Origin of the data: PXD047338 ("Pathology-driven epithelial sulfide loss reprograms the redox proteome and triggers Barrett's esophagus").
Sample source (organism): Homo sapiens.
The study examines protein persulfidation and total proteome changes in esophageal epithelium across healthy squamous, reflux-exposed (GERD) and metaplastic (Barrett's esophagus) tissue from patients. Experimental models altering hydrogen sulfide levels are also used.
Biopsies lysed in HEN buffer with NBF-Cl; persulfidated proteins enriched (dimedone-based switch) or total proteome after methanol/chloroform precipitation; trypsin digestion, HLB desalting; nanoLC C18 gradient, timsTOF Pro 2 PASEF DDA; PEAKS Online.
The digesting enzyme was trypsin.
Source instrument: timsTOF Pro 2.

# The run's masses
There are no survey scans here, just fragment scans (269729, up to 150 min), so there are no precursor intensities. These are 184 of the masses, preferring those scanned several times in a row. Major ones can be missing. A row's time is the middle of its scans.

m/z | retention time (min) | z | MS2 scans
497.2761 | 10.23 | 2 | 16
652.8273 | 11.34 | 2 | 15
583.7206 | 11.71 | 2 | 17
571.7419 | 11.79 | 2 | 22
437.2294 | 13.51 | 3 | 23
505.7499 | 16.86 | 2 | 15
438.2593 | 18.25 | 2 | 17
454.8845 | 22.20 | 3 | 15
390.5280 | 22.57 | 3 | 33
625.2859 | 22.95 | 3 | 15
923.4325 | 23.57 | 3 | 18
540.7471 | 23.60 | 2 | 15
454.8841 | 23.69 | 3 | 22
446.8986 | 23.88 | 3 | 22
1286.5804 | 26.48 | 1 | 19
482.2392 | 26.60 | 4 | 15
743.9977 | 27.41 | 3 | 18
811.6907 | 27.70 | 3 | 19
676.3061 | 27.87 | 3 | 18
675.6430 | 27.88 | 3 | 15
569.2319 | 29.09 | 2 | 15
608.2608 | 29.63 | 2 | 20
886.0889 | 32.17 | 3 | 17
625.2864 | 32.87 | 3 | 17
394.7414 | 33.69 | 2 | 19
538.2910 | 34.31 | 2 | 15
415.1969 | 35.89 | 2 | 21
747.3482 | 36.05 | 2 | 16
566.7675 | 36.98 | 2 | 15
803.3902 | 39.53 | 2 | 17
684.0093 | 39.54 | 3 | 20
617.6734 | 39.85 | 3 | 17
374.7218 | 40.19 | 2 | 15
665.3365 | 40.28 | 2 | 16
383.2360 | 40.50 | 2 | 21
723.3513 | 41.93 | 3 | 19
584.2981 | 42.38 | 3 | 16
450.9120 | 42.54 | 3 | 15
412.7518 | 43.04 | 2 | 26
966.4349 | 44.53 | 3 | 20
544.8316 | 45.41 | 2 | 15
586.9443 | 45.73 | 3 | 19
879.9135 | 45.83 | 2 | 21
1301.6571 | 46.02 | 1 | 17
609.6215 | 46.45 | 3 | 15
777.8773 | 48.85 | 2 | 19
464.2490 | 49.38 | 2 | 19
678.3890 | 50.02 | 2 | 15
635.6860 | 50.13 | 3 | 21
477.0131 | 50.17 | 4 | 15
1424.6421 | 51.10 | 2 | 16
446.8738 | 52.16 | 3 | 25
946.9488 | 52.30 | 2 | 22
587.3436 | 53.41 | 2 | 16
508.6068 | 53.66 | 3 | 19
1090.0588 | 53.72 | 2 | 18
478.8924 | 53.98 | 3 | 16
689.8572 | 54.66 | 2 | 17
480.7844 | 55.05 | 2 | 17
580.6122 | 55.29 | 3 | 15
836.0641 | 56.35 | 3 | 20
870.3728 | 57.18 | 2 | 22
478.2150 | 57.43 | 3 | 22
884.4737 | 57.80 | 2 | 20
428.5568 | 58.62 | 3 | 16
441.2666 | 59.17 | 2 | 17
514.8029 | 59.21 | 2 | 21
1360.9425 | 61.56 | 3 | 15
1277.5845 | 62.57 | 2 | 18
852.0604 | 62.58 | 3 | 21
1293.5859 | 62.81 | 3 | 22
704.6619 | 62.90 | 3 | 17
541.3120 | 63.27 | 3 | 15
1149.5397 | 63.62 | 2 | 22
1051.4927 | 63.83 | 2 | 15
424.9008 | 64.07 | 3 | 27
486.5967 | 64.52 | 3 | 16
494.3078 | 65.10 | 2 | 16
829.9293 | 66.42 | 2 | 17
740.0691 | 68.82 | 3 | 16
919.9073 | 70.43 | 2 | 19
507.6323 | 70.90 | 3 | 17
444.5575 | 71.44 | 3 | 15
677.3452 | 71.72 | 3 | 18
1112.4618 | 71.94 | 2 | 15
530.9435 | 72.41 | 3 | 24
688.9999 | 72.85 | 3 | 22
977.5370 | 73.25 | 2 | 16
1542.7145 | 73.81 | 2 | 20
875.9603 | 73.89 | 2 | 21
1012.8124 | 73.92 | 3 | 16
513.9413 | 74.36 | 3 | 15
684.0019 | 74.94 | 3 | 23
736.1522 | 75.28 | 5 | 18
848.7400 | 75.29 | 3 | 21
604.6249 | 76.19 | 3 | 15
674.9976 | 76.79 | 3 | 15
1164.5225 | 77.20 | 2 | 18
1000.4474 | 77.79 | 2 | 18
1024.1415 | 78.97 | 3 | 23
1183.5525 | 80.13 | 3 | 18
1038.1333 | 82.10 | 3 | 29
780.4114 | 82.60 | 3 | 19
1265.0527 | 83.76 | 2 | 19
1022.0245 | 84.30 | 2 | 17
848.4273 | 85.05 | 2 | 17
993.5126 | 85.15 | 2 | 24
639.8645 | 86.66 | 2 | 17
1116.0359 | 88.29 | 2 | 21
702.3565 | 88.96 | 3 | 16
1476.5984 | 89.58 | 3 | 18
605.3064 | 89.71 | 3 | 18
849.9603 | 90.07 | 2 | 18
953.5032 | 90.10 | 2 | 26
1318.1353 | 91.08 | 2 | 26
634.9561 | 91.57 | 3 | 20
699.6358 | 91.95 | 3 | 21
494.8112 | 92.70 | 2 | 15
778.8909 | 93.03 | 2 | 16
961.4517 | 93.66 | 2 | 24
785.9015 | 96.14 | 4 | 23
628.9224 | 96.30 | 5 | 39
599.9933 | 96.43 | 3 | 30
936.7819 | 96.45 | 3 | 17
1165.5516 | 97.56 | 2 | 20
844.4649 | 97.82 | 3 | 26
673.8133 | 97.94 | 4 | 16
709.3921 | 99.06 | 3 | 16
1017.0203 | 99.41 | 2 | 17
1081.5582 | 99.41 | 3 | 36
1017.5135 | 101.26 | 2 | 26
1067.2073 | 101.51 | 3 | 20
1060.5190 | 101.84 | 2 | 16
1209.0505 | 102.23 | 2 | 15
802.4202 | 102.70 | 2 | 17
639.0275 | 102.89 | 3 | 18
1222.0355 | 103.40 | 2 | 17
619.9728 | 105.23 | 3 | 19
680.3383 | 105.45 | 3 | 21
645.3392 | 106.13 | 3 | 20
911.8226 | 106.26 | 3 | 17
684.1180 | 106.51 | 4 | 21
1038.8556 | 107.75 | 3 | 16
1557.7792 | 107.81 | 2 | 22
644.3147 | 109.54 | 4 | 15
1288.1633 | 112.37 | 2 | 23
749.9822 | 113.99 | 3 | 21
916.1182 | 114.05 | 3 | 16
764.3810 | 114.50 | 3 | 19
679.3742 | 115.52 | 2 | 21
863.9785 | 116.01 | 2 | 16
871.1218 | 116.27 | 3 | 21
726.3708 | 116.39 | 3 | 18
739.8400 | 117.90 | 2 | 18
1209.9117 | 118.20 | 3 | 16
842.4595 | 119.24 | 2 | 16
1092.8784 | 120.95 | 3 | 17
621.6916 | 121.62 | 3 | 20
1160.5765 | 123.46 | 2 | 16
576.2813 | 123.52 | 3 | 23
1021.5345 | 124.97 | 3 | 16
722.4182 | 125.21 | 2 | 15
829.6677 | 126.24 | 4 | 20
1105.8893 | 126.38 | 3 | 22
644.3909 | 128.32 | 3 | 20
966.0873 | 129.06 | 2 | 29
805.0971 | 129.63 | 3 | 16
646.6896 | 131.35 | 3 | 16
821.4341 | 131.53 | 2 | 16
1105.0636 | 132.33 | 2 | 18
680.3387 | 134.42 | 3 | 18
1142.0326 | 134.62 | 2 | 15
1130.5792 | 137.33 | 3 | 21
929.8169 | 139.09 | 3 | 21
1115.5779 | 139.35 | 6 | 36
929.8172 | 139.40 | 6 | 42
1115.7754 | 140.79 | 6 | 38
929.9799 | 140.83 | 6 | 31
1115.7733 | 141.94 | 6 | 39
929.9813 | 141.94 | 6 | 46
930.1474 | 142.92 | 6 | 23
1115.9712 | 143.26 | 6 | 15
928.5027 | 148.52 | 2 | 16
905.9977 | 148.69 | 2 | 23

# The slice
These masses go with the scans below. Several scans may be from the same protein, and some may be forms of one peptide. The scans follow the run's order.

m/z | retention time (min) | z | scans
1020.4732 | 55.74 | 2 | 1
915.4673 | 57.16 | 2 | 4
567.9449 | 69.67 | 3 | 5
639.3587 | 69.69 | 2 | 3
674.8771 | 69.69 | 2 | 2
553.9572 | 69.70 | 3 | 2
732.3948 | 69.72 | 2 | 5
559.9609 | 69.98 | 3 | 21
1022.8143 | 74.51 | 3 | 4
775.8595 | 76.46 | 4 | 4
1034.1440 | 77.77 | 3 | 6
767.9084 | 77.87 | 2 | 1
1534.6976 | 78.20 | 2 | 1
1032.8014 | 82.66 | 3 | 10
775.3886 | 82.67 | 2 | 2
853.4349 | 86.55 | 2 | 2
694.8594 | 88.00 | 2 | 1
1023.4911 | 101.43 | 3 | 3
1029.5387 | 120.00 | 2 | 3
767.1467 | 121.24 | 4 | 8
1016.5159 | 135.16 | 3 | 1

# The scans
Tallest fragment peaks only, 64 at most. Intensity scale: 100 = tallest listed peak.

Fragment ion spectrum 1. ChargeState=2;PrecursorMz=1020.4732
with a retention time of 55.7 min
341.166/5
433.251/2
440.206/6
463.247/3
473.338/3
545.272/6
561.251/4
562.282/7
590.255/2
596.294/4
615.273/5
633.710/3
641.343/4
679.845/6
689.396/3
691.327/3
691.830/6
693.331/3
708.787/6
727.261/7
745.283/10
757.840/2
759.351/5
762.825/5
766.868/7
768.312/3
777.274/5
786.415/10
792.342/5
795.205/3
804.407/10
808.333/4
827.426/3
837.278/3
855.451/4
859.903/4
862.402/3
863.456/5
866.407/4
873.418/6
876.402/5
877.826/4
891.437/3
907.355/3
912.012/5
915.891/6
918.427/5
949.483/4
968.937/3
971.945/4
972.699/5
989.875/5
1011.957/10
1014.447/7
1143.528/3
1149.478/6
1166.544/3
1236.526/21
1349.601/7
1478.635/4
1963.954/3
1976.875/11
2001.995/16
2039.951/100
Peak identities: 1149.478: y10 | 1236.526: y11 +S | 1349.601: y12 +L | 1478.635: y13 +E | 562.282: b5 | 691.327: b6 +E | 804.407: b7 +L | 891.437: b8 +S | 1166.544: b10 +QM[Oxidation] | 766.868: b13++ +QTH | 859.903: b15++ +VS | 786.415: b7-H2O | 873.418: b8-H2O | 757.840: b13-H2O++ | 1011.957: prec-NH3++
Likeliest peptide: VLYDAELSQM[Oxidation]QTHVSDTS
Assignment confidence: 85%

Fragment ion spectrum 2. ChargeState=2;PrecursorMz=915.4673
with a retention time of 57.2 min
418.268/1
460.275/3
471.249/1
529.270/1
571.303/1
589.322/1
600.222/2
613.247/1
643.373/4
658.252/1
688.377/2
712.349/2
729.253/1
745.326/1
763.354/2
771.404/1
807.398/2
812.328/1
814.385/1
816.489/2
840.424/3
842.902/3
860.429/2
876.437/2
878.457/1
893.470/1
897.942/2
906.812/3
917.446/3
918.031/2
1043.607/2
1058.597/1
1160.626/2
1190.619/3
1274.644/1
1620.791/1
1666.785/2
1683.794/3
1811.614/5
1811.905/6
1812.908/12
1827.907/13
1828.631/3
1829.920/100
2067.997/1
Peak identities: 460.275: y4 | 712.349: y6 +VE[Cation:Al] | 840.424: y7 +K | 529.270: b5 | 763.354: b7 +AY | 876.437: b8 +L | 1683.794: b15 | 842.902: y15-NH3++ | 1666.785: b15-NH3
Likeliest peptide: KDVDAAYLNKVELEAK plus an aluminium ion in place of three protons (+23.958 Da), site not determined
Assignment confidence: 40%

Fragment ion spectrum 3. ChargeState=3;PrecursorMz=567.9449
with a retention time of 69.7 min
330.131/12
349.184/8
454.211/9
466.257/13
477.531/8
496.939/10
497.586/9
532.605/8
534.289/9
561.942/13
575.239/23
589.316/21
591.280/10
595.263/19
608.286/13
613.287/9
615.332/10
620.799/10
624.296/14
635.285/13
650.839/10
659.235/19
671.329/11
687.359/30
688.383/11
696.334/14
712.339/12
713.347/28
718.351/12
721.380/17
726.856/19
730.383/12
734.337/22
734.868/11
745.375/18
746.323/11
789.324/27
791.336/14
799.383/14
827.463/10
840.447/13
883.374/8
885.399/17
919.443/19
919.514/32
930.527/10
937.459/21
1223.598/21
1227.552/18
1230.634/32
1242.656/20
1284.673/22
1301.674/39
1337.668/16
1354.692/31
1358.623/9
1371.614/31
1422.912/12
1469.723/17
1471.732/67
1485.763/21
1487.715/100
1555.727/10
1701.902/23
Peak identities: no assignments
Likeliest peptide: no confident match

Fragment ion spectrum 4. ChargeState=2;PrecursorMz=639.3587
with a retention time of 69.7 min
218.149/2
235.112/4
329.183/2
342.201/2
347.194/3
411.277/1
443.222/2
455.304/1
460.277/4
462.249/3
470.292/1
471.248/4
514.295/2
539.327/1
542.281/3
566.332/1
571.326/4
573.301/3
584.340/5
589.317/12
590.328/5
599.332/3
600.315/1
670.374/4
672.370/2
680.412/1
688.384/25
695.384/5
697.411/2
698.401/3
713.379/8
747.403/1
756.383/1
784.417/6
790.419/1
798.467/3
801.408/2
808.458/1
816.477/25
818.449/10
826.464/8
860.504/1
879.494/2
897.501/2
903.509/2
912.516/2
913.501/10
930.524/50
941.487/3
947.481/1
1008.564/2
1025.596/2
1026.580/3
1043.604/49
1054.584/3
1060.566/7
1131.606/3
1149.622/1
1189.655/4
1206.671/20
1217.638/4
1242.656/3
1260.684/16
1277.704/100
Peak identities: 218.149: y2 +AK | 347.194: y3 +E | 460.277: y4 +L | 589.317: y5 +E | 688.384: y6 +V | 816.477: y7 +K | 930.524: y8 +N | 1043.604: y9 +L | 1206.671: y10 +Y | 235.112: b2 +AY | 590.328: b5 +LNK | 818.449: b7 +VE | 1060.566: b9 +LE | 1131.606: b10 +A | 329.183: y3-H2O | 670.374: y6-H2O | 798.467: y7-H2O | 912.516: y8-H2O | 1025.596: y9-H2O | 1026.580: y9-NH3 | 1189.655: y10-NH3 | 573.301: b5-NH3 | 672.370: b6-NH3 | 801.408: b7-NH3 | 913.501: b8-H2O | 1277.704: prec | 342.201: int VEL | 471.248: int VELE
Likeliest peptide: AYLNKVELEAK
Assignment confidence: 99%

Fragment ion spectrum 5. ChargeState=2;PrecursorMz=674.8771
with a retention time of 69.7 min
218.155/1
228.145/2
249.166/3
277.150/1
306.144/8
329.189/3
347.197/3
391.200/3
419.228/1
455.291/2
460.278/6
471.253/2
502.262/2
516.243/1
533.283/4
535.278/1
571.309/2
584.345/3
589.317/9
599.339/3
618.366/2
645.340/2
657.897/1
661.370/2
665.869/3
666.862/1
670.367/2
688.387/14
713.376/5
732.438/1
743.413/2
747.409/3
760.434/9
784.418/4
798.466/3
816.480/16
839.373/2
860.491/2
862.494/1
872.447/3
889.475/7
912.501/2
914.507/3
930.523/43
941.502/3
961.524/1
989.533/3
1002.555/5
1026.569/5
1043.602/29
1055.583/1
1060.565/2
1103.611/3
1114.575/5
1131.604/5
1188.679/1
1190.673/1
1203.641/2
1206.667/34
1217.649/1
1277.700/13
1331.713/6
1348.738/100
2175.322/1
Relative to scan 4, this peptide measures about 71.04 Da heavier. Shared peaks include scan 4's y3, y4, y5, y6, y7, y8, y9 and y10. Shifted by that mass: that scan's b2 to 306.144 (b3 here), b5 to 661.370 (b6 here), b7 to 889.475 (b8 here), b9 to 1131.604 (b10 here).
Peak identities: 347.197: y3 +EAK | 460.278: y4 +L | 589.317: y5 +E | 688.387: y6 +V | 816.480: y7 +K | 930.523: y8 +N | 1043.602: y9 +L | 1206.667: y10 +Y | 1277.700: y11 +A | 306.144: b3 +AAY | 419.228: b4 +L | 661.370: b6 +NK | 760.434: b7 +V | 889.475: b8 +E | 1002.555: b9 +L | 1131.604: b10 +E | 571.309: y5-H2O | 670.367: y6-H2O | 798.466: y7-H2O | 912.501: y8-H2O | 1026.569: y9-NH3 | 516.243: b5-NH3 | 743.413: b7-NH3 | 872.447: b8-NH3 | 1114.575: b10-NH3 | 732.438: a7 | 1103.611: a10 | 665.869: prec-H2O++ | 1348.738: prec | 471.253: int NKVE
Likeliest peptide: AAYLNKVELEAK
Assignment confidence: 99%

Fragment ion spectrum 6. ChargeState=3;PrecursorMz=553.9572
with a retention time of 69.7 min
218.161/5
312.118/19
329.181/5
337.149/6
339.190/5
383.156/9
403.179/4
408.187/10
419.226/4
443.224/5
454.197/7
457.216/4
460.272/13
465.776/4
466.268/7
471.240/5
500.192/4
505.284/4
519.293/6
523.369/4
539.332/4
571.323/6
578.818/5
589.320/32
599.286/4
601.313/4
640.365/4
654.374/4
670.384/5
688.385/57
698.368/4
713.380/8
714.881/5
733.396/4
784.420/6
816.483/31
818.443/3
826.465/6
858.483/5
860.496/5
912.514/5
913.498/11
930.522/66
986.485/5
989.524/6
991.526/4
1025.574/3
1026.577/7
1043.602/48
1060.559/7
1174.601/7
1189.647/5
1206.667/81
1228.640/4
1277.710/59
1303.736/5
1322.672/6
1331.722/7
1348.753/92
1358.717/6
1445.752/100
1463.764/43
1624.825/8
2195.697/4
Peak identities: 460.272: y4 | 589.320: y5 +E | 688.385: y6 +V | 816.483: y7 +K | 930.522: y8 +N | 1043.602: y9 +L | 1206.667: y10 +Y | 1277.710: y11 +A | 1348.753: y12 +A | 1463.764: y13 +D | 312.118: b3 +D[Dehydrated]VD | 383.156: b4 +A | 454.197: b5 +A | 329.181: y3-H2O | 670.384: y6-H2O | 912.514: y8-H2O | 913.498: y8-NH3 | 1026.577: y9-NH3 | 1189.647: y10-NH3 | 1331.722: y12-NH3 | 1445.752: y13-H2O | 419.226: int AAYL | 471.240: int VELE | 519.293: int YLNK
Likeliest peptide: D[Dehydrated]VDAAYLNKVELEAK
Assignment confidence: 45%
Lower-ranked matches: DVD[Dehydrated]AAYLNKVELEAK (confidence 40%)
The fragments leave the site open.

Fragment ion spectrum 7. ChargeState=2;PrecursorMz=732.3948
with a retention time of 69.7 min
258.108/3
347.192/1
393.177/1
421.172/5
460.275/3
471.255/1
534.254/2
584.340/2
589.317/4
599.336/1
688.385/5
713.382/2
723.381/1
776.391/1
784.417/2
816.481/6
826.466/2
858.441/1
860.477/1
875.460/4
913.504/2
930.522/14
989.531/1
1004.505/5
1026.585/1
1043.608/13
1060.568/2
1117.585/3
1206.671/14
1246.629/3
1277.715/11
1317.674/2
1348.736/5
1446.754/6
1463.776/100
Relative to scan 5, this peptide measures about 115.04 Da heavier. The peaks in common include that scan's y4, y5, y6, y7, y8, y9, y10 and y11. Shifted by that mass: that scan's b3 to 421.172 (b4 here), b4 to 534.254 (b5 here), b6 to 776.391 (b7 here), b7 to 875.460 (b8 here), b8 to 1004.505 (b9 here).
Peak identities: 347.192: y3 +EAK | 460.275: y4 +L | 589.317: y5 +E | 688.385: y6 +V | 816.481: y7 +K | 930.522: y8 +N | 1043.608: y9 +L | 1206.671: y10 +Y | 1277.715: y11 +A | 1348.736: y12 +A | 258.108: b3 +DAA | 421.172: b4 +Y | 534.254: b5 +L | 776.391: b7 +NK | 875.460: b8 +V | 1004.505: b9 +E | 1117.585: b10 +L | 1246.629: b11 +E | 1317.674: b12 +A | 913.504: y8-NH3 | 1026.585: y9-NH3 | 858.441: b8-NH3 | 393.177: a4 | 723.381: prec-H2O++ | 1463.776: prec | 471.255: int NKVE
Likeliest peptide: DAAYLNKVELEAK
Assignment confidence: 99%

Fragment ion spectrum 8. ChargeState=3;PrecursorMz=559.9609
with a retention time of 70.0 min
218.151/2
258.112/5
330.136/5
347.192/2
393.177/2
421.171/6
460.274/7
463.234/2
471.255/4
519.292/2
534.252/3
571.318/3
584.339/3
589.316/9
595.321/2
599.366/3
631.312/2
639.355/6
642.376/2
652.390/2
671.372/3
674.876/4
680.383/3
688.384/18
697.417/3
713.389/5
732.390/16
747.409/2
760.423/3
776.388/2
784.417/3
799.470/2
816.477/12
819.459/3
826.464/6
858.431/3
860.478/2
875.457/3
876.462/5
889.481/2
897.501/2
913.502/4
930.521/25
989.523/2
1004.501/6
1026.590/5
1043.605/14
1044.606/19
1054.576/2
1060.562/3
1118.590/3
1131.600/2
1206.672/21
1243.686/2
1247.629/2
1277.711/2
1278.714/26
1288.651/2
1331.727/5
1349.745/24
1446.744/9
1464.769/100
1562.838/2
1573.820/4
Against scan 7, this peptide measures about 214.09 Da heavier. The peaks in common include that scan's y4, y5, y6, y7, y8, y9, y10 and y11. Shifted by that mass: that scan's y12 to 1562.838 (y14 here).
Peak identities: 218.151: y2 +AK | 347.192: y3 +E | 460.274: y4 +L | 589.316: y5 +E | 688.384: y6 +V | 816.477: y7 +K | 930.521: y8 +N | 1043.605: y9 +L | 1206.672: y10 +Y | 1277.711: y11 +A | 639.355: y11++ | 674.876: y12++ +A | 732.390: y13++ +D | 1562.838: y14 +V | 913.502: y8-NH3 | 1026.590: y9-NH3 | 595.321: y10-NH3++ | 1331.727: y12-NH3 | 1446.744: y13-NH3 | 421.171: int DAAY | 471.255: int NKVE | 519.292: int YLNK
Likeliest peptide: DVDAAYLNKVELEAK
Assignment confidence: 99%

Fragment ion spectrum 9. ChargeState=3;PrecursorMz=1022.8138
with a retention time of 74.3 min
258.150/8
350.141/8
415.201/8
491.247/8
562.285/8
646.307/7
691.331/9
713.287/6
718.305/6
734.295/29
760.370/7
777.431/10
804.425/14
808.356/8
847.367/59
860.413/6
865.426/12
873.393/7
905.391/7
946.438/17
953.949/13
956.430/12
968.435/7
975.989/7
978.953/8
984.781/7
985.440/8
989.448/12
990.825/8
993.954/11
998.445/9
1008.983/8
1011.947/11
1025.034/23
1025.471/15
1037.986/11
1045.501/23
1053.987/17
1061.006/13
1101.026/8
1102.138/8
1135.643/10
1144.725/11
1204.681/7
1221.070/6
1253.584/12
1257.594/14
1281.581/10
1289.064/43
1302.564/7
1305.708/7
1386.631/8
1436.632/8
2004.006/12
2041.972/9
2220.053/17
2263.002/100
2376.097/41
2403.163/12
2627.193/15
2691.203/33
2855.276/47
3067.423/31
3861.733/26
Peak identities: no assignments
Likeliest peptide: unknown

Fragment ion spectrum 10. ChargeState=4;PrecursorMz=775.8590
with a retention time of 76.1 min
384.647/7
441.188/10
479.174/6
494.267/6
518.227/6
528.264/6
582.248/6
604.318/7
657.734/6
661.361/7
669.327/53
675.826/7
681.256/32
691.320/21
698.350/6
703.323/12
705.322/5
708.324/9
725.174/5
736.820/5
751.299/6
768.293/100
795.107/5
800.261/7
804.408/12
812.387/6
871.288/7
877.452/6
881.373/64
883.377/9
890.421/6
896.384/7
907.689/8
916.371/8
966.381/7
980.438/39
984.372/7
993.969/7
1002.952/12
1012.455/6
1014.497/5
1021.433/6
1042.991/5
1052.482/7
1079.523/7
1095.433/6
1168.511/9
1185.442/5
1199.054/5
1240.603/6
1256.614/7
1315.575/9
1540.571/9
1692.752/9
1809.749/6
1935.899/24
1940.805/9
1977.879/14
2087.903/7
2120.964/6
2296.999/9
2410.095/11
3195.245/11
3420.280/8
Peak identities: 518.227: y4 | 681.256: y5 +M[Dioxidation] | 768.293: y6 +S | 384.647: y6++ | 881.373: y7 +L | 441.188: y7++ | 980.438: y8 +V | 2296.999: y20 | 2410.095: y21 +L | 691.320: b6 | 804.408: b7 +L | 2120.964: b19 | 1052.482: b19-NH3++ | 479.174: int YDAE
Likeliest peptide: VLYDAELSQM[Oxidation]QTHVSDTSVVLSM[Dioxidation]DNNR
Assignment confidence: 40%

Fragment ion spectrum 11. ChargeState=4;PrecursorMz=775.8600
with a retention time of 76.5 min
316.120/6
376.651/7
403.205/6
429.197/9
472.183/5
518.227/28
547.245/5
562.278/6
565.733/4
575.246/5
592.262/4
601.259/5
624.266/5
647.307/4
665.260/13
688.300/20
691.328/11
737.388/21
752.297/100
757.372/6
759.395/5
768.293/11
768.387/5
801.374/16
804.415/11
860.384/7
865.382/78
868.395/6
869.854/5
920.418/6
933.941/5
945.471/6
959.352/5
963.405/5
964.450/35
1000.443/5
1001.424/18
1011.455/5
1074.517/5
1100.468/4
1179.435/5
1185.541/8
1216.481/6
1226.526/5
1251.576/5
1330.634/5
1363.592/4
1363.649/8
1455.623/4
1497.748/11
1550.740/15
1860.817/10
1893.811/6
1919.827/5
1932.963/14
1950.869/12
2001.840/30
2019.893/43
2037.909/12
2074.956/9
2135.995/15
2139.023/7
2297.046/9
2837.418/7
Peak identities: 403.205: y3 +NNR | 518.227: y4 +D | 665.260: y5 +M[Oxidation] | 752.297: y6 +S | 376.651: y6++ | 865.382: y7 +L | 964.450: y8 +V | 1251.576: y11 +TSV | 2297.046: y20 | 562.278: b5 | 691.328: b6 +E | 804.415: b7 +L | 1950.869: b17 | 2037.909: b18 +S | 688.300: y6-CH4SO | 2019.893: b18-H2O | 429.197: int DAEL
Likeliest peptide: VLYDAELSQM[Dioxidation]QTHVSDTSVVLSM[Oxidation]DNNR
Assignment confidence: 35%

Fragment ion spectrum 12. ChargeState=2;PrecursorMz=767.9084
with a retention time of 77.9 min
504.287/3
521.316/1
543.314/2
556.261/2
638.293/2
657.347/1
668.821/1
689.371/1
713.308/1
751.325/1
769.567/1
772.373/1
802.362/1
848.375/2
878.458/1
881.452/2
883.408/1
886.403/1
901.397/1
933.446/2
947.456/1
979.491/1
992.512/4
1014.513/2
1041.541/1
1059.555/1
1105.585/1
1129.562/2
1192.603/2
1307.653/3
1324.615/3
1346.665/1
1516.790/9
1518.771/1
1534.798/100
Peak identities: 521.316: y4 | 878.458: y7 +DEI | 992.512: y8 +N | 1105.585: y9 +L | 1192.603: y10 +S | 1307.653: y11 +D | 543.314: b5 | 657.347: b6 +N | 772.373: b7 +D | 1014.513: b9 +EI | 504.287: y4-NH3 | 883.408: b8-H2O | 556.261: b10-NH3++
Likeliest peptide: KVDSLNDEINFLK
Assignment confidence: 99%

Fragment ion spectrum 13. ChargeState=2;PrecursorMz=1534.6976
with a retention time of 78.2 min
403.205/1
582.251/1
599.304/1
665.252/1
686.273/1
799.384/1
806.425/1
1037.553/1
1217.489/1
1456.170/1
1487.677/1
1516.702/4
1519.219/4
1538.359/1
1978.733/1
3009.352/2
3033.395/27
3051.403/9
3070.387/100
Peak identities: 403.205: y3 +NNR | 1516.702: b13 | 799.384: b14-H2O++
Likeliest peptide: VLYDAELSQMQTHVSDTSVVLSM[Oxidation]DNNR
Assignment confidence: 55%
Lower-ranked matches: VLYDAELSQM[Oxidation]QTHVSDTSVVLSMDNNR (confidence 5%)
The fragments leave the site open.

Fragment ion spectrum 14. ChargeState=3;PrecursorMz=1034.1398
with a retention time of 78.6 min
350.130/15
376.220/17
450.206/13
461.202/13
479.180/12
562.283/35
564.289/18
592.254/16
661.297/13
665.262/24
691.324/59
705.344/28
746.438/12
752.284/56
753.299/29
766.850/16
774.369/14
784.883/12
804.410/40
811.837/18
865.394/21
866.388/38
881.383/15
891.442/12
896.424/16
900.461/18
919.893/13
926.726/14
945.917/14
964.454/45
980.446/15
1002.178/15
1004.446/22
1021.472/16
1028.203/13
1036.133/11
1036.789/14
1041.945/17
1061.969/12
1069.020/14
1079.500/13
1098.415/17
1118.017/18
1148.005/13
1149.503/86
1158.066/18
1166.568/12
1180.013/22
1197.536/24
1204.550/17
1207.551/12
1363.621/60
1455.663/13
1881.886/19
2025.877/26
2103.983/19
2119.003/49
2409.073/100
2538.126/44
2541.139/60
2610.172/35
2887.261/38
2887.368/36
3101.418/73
Peak identities: 881.383: y7 | 980.446: y8 +V | 1079.500: y9 +V | 2610.172: y23 | 376.220: b3 +VLY | 562.283: b5 +DA | 691.324: b6 +E | 804.410: b7 +L | 891.442: b8 +S | 766.850: b13++ | 1149.503: b10-NH3 | 2103.983: b19-NH3 | 1158.066: b21-H2O++ | 350.130: int YDA | 479.180: int LSM[Dioxidation]D
Likeliest peptide: VLYDAELSQM[Oxidation]QTHVSDTSVVLSM[Dioxidation]DNNR
Assignment confidence: 35%

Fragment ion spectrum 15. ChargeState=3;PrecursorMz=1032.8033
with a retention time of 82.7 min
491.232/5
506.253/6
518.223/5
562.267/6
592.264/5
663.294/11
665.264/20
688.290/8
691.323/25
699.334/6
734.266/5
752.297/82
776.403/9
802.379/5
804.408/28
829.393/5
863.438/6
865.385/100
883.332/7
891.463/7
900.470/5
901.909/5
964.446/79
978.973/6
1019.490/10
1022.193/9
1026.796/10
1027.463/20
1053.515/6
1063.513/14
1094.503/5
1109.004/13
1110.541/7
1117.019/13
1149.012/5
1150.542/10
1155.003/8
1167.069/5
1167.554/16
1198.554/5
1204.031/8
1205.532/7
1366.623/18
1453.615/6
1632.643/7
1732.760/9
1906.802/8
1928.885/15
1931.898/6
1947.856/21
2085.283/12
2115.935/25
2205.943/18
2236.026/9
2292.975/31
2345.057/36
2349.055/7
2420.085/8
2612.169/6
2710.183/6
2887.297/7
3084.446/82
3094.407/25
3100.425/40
Peak identities: 518.223: y4 | 665.264: y5 +M[Oxidation] | 752.297: y6 +S | 865.385: y7 +L | 964.446: y8 +V | 1063.513: y9 +V | 1366.623: y12 +DTS | 2205.943: y19 | 2292.975: y20 +S | 691.323: b6 | 804.408: b7 +L | 1019.490: b9 +SQ | 1150.542: b10 +M | 1094.503: y19-H2O++ | 1928.885: b17-H2O | 2115.935: b19-NH3 | 1026.796: prec-H2O+++
Likeliest peptide: VLYDAELSQMQTHVS[Formyl]DTSVVLSM[Oxidation]DNNR
Assignment confidence: 20%
Lower-ranked matches: VLYDAELSQMQT[Formyl]HVSDTSVVLSM[Oxidation]DNNR (confidence 15%)
The fragments leave the site open.

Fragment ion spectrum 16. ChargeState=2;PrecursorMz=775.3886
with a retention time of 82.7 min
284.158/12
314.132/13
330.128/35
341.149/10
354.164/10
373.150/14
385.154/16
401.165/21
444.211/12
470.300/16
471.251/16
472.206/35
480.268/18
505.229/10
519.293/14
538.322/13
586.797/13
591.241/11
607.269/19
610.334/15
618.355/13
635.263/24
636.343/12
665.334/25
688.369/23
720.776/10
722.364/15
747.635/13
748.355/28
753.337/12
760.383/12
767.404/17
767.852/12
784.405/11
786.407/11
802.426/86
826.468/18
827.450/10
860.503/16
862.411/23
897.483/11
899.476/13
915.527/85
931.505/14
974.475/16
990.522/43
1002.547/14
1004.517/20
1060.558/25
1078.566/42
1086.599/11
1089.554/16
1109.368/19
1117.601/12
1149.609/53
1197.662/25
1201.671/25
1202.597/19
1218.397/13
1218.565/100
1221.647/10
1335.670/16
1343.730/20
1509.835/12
Compared with scan 8, the neutral mass is about 128.10 Da lighter. Moved by the same mass: scan 8's y8 to 802.426 (y7 here), y10 to 1078.566 (y9 here), y11 to 1149.609 (y10 here).
Peak identities: 802.426: y7 | 1078.566: y9 +YL | 1149.609: y10 +A | 1335.670: y12 +DA | 330.128: b3 +DVD | 401.165: b4 +A | 472.206: b5 +A | 635.263: b6 +Y | 748.355: b7 +L | 1089.554: b10 +NKV | 784.405: y7-H2O | 1060.558: y9-H2O | 607.269: a6 | 471.251: int NKVE | 519.293: int YLNK
Likeliest peptide: DVDAAYLNKVELEA
Assignment confidence: 99%

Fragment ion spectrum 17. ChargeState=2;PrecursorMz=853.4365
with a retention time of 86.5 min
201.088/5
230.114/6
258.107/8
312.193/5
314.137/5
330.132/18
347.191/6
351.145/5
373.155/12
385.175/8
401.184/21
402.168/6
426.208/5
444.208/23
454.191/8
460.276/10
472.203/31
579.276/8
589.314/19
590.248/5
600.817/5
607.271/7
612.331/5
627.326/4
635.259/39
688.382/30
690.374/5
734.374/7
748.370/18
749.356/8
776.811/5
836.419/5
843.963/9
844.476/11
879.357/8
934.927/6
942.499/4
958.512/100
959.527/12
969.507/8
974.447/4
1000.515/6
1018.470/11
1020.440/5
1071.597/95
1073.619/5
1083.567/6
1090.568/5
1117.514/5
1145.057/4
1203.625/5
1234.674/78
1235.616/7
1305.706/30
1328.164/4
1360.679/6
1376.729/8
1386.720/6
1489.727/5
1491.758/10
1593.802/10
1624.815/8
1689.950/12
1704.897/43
Compared with scan 8, this peptide measures about 28.00 Da heavier. Shared peaks include that scan's y3, y4, y5 and y6. Shifted by that mass: scan 8's y7 to 844.476, y8 to 958.512, y9 to 1071.597, y10 to 1234.674, y11 to 1305.706.
Peak identities: 347.191: y3 +EAK | 460.276: y4 +L | 589.314: y5 +E | 688.382: y6 +V | 844.476: y7 +K[Formyl] | 958.512: y8 +N | 1071.597: y9 +L | 1234.674: y10 +Y | 1305.706: y11 +A | 1376.729: y12 +A | 1491.758: y13 +D | 330.132: b3 +DVD | 472.203: b5 +AA | 635.259: b6 +Y | 1018.470: b9 +LNK[Formyl] | 454.191: b5-H2O | 444.208: a5 | 607.271: a6 | 258.107: int DAA
Likeliest peptide: DVDAAYLNK[Formyl]VELEAK
Assignment confidence: 90%

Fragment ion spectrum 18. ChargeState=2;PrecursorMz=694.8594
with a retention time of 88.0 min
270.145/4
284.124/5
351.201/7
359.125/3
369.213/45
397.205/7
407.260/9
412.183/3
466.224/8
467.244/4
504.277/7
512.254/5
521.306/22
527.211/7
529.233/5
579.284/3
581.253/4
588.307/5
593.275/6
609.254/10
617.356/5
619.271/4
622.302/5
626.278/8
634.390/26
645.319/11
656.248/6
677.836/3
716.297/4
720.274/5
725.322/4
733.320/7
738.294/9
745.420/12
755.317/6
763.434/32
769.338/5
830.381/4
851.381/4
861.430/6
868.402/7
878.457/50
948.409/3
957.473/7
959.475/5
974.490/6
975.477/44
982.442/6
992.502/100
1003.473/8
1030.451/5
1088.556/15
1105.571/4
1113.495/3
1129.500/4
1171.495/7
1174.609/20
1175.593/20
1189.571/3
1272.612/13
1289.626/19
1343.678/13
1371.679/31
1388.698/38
Relative to scan 12, the neutral mass is about 146.10 Da lighter. The peaks in common include that scan's y4, y7, y8 and y9. Moved by the same mass: scan 12's b7 to 626.278 (b6 here), b9 to 868.402 (b8 here).
Peak identities: 407.260: y3 +FLK | 521.306: y4 +N | 634.390: y5 +I | 763.434: y6 +E | 878.457: y7 +D | 992.502: y8 +N | 1105.571: y9 +L | 1174.609: y10 +S[Dehydrated] | 1289.626: y11 +D | 645.319: y11++ | 284.124: b3 +VDS[Dehydrated] | 397.205: b4 +L | 626.278: b6 +ND | 755.317: b7 +E | 868.402: b8 +I | 982.442: b9 +N | 1129.500: b10 +F | 504.277: y4-NH3 | 617.356: y5-NH3 | 745.420: y6-H2O | 861.430: y7-NH3 | 974.490: y8-H2O | 975.477: y8-NH3 | 1088.556: y9-NH3 | 579.284: y10-NH3++ | 1272.612: y11-NH3 | 609.254: b6-NH3 | 738.294: b7-NH3 | 851.381: b8-NH3 | 369.213: a4 | 1388.698: prec | 412.183: int DS[Dehydrated]LN
Likeliest peptide: VDS[Dehydrated]LNDEINFLK
Assignment confidence: 80%
Lower-ranked matches: VD[Dehydrated]SLNDEINFLK (confidence 10%)
The fragments leave the site open.

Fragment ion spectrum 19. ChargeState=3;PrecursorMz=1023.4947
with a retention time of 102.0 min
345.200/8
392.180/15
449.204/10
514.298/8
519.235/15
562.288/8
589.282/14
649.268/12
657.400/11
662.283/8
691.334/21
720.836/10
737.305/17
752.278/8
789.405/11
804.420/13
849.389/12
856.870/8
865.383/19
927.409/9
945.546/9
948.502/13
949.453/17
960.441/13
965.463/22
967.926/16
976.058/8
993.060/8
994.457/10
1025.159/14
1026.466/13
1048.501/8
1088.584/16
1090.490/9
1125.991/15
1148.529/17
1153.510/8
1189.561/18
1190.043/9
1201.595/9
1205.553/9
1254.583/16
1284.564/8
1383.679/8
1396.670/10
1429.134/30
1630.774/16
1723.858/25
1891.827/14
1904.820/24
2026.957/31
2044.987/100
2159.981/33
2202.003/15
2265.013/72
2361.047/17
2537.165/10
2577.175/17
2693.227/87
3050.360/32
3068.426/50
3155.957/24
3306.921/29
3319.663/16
Relative to scan 1, this peptide measures about 1028.53 Da heavier. The peaks in common include that scan's b5, b6 and b7. Moved by the same mass: that scan's y11 to 2265.013 (y20 here).
Peak identities: 649.268: y5 | 849.389: y7 +LS | 2265.013: y20 | 1189.561: y21++ +L | 2693.227: y24 +DAE | 562.288: b5 | 691.334: b6 +E | 804.420: b7 +L | 967.926: b17++ | 2159.981: y19-H2O | 2361.047: y21-NH3 | 1148.529: b10-H2O | 2202.003: b20-H2O | 1201.595: b22-H2O++ | 3068.426: prec | 392.180: int LYD
Likeliest peptide: VLYDAELSQM[Oxidation]QTHVSDTSVVLSMDNNR
Assignment confidence: 80%
Lower-ranked matches: VLYDAELSQMQTHVSDTSVVLSM[Oxidation]DNNR (confidence 10%)
The fragments leave the site open.

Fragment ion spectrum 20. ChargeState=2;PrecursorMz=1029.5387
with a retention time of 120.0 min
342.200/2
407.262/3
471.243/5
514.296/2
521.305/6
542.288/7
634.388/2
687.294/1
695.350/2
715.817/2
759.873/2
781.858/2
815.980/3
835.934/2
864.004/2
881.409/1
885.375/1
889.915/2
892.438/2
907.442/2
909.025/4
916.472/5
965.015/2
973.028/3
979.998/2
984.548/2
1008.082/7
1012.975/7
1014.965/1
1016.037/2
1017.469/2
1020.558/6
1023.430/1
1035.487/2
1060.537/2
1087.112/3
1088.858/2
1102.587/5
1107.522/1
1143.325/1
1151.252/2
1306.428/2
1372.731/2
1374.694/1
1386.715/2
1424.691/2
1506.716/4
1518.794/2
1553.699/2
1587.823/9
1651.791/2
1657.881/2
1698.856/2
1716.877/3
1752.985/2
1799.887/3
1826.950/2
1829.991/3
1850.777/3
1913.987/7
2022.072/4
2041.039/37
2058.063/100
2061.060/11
Peak identities: 407.262: y3 +FLK | 521.305: y4 +N | 634.388: y5 +I | 1587.823: y14 | 1716.877: y15 +E | 979.998: y17++ +EL | 342.200: b3 +VEL | 471.243: b4 +E | 542.288: b5 +A | 1424.691: b13 | 1651.791: b15 +IN | 1698.856: y15-H2O | 2058.063: prec
Likeliest peptide: VELEAKVDSLND[Dehydrated]EINFLK
Assignment confidence: 10%
Lower-ranked matches: VELEAKVD[Dehydrated]SLNDEINFLK (confidence 10%); VELEAKVDS[Dehydrated]LNDEINFLK (confidence 10%); VELEAKVDSLNDE[Dehydrated]INFLK (confidence 5%)
The fragments leave the site open.

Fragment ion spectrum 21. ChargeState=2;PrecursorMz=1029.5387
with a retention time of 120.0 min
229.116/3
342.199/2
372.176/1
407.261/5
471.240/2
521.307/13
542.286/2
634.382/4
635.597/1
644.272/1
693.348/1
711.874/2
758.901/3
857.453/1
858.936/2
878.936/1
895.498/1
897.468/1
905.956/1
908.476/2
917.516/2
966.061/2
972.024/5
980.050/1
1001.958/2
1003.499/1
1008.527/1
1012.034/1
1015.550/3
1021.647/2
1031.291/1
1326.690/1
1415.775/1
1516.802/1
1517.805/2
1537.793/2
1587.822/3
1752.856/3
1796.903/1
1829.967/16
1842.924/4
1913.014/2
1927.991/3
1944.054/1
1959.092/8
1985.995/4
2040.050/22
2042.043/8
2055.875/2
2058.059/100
Peak identities: 407.261: y3 +FLK | 521.307: y4 +N | 634.382: y5 +I | 1516.802: y13 | 758.901: y13++ | 1587.822: y14 +A | 858.936: y15++ +E | 1829.967: y16 +L | 229.116: b2 +VE | 342.199: b3 +L | 471.240: b4 +E | 542.286: b5 +A | 1537.793: b14 | 2058.059: prec | 372.176: int ELE | 1517.805: y13 isotope
Likeliest peptide: VELEAKVD[Dehydrated]SLNDEINFLK
Assignment confidence: 10%
Lower-ranked matches: VELEAKVDSLND[Dehydrated]EINFLK (confidence 10%); VELEAKVDS[Dehydrated]LNDEINFLK (confidence 10%); VELEAKVDSLNDE[Dehydrated]INFLK (confidence 5%)
The fragments leave the site open.

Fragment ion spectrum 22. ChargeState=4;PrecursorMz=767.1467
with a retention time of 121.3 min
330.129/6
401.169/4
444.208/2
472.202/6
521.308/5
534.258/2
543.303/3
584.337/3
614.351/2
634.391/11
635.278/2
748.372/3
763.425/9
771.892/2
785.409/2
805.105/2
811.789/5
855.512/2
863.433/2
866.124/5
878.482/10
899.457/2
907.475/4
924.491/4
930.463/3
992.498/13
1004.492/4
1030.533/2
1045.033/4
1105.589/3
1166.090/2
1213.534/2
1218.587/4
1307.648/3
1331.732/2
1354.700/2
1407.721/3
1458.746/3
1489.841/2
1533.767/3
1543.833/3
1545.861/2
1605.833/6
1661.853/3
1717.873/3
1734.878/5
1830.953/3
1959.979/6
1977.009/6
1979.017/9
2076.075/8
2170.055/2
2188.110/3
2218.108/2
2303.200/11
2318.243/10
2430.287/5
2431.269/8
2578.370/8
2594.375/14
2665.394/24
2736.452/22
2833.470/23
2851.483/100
Against scan 8, the neutral mass is about 1387.70 Da heavier. Shifted by that mass: scan 8's y2 to 1605.833 (y14 here), y3 to 1734.878 (y15 here), y5 to 1977.009 (y17 here), y6 to 2076.075 (y18 here), y8 to 2318.243 (y20 here).
Peak identities: 521.308: y4 | 634.391: y5 +I | 763.425: y6 +E | 992.498: y8 +ND | 1105.589: y9 +L | 1307.648: y11 +DS | 1605.833: y14 +AKV | 1734.878: y15 +E | 924.491: y16++ +L | 1977.009: y17 +E | 2076.075: y18 +V | 2318.243: y20 +NK | 2431.269: y21 +L | 2594.375: y22 +Y | 2665.394: y23 +A | 2736.452: y24 +A | 2851.483: y25 +D | 330.129: b3 +DVD | 401.169: b4 +A | 472.202: b5 +A | 635.278: b6 +Y | 1218.587: b11 | 2188.110: b20 | 1717.873: y15-NH3 | 1830.953: y16-NH3 | 1959.979: y17-NH3 | 2833.470: y25-H2O | 444.208: a5
Likeliest peptide: DVDAAYLNKVELEAKVDSLNDEINFLK
Assignment confidence: 99%

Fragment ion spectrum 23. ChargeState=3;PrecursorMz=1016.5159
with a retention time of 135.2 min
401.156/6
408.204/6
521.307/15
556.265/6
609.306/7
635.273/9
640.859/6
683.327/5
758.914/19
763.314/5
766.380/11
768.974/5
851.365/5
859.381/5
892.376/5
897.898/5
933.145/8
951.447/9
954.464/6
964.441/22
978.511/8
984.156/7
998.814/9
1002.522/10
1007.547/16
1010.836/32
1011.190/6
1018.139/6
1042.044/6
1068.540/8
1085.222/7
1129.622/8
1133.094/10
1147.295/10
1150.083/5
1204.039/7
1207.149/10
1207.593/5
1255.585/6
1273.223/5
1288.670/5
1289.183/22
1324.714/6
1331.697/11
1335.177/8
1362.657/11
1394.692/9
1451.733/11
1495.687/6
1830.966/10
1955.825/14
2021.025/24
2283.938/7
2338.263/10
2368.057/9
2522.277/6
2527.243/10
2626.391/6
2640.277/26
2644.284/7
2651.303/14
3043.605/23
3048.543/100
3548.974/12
Peak identities: 521.307: y4 | 758.914: y13++ | 1207.149: y21++ | 1288.670: y22++ +Y | 635.273: b6 | 1331.697: b12 | 766.380: b14++ +EA | 1207.593: b22++ | 2527.243: b23 +I | 1394.692: b25++ +NF | 1010.836: prec-NH3+++
Likeliest peptide: DVDAAYLNKVELEAKVDSLND[Dehydrated]EINFLK
Assignment confidence: 10%
Lower-ranked matches: DVDAAYLNKVELEAKVD[Dehydrated]SLNDEINFLK (confidence 10%); DVDAAYLNKVELEAKVDS[Dehydrated]LNDEINFLK (confidence 10%); DVDAAYLNKVELEAKVDSLNDE[Dehydrated]INFLK (confidence 5%)
The fragments leave the site open.

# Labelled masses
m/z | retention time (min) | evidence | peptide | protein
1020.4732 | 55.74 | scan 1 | VLYDAELSQM[Oxidation]QTHVSDTS | KRT4 (or a close relative), a contaminant
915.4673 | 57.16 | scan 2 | KDVDAAYLNKVELEAK + an aluminium ion in place of three protons (+23.958 Da) (site open) (only a guess) | KRT4 (or a close relative), a contaminant, if the peptide is right
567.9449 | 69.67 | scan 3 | unlabelled | -
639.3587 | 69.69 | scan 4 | AYLNKVELEAK | KRT4 (or a close relative), a contaminant
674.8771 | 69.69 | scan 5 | AAYLNKVELEAK | KRT4 (or a close relative), a contaminant
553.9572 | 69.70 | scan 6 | D[Dehydrated]VDAAYLNKVELEAK (site uncertain) | KRT4 (or a close relative), a contaminant
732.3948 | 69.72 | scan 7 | DAAYLNKVELEAK | KRT4 (or a close relative), a contaminant
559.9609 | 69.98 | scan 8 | DVDAAYLNKVELEAK | KRT4 (or a close relative), a contaminant
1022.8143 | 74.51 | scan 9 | unlabelled | -
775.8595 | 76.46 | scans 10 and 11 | VLYDAELSQM[Oxidation]QTHVSDTSVVLSM[Dioxidation]DNNR (only a guess) | KRT4 (or a close relative), a contaminant, if the peptide is right
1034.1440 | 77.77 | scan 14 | VLYDAELSQM[Oxidation]QTHVSDTSVVLSM[Dioxidation]DNNR (only a guess) | KRT4 (or a close relative), a contaminant, if the peptide is right
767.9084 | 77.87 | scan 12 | KVDSLNDEINFLK | KRT4 (or a close relative), a contaminant
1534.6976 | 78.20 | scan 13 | VLYDAELSQMQTHVSDTSVVLSM[Oxidation]DNNR (uncertain) | KRT4 (or a close relative), a contaminant, if the peptide is right
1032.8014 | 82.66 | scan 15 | VLYDAELSQMQTHVS[Formyl]DTSVVLSM[Oxidation]DNNR (only a guess) | KRT4 (or a close relative), a contaminant, if the peptide is right
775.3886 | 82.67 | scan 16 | DVDAAYLNKVELEA | KRT4 (or a close relative), a contaminant
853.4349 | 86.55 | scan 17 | DVDAAYLNK[Formyl]VELEAK | KRT4 (or a close relative), a contaminant
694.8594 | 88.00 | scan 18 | VDS[Dehydrated]LNDEINFLK (site uncertain) | KRT4 (or a close relative), a contaminant
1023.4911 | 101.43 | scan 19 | VLYDAELSQM[Oxidation]QTHVSDTSVVLSMDNNR (site uncertain) | KRT4 (or a close relative), a contaminant
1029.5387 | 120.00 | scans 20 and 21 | VELEAKVD[Dehydrated]SLNDEINFLK (only a guess) | KRT4 (or a close relative), a contaminant, if the peptide is right
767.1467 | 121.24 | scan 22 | DVDAAYLNKVELEAKVDSLNDEINFLK | KRT4 (or a close relative), a contaminant
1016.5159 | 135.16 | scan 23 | DVDAAYLNKVELEAKVDSLND[Dehydrated]EINFLK (only a guess) | KRT4 (or a close relative), a contaminant, if the peptide is right

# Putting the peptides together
- Scans 1, 4, 5, 6, 7, 8, 12, 16, 17, 18, 19 and 22: 10 peptides of Keratin, type II cytoskeletal 4 (KRT4, P19013), a common contaminant. These scans cover residues 247-300 of its 520 residues. Scans 2, 10, 11, 13, 14, 15, 20, 21 and 23 may belong here too.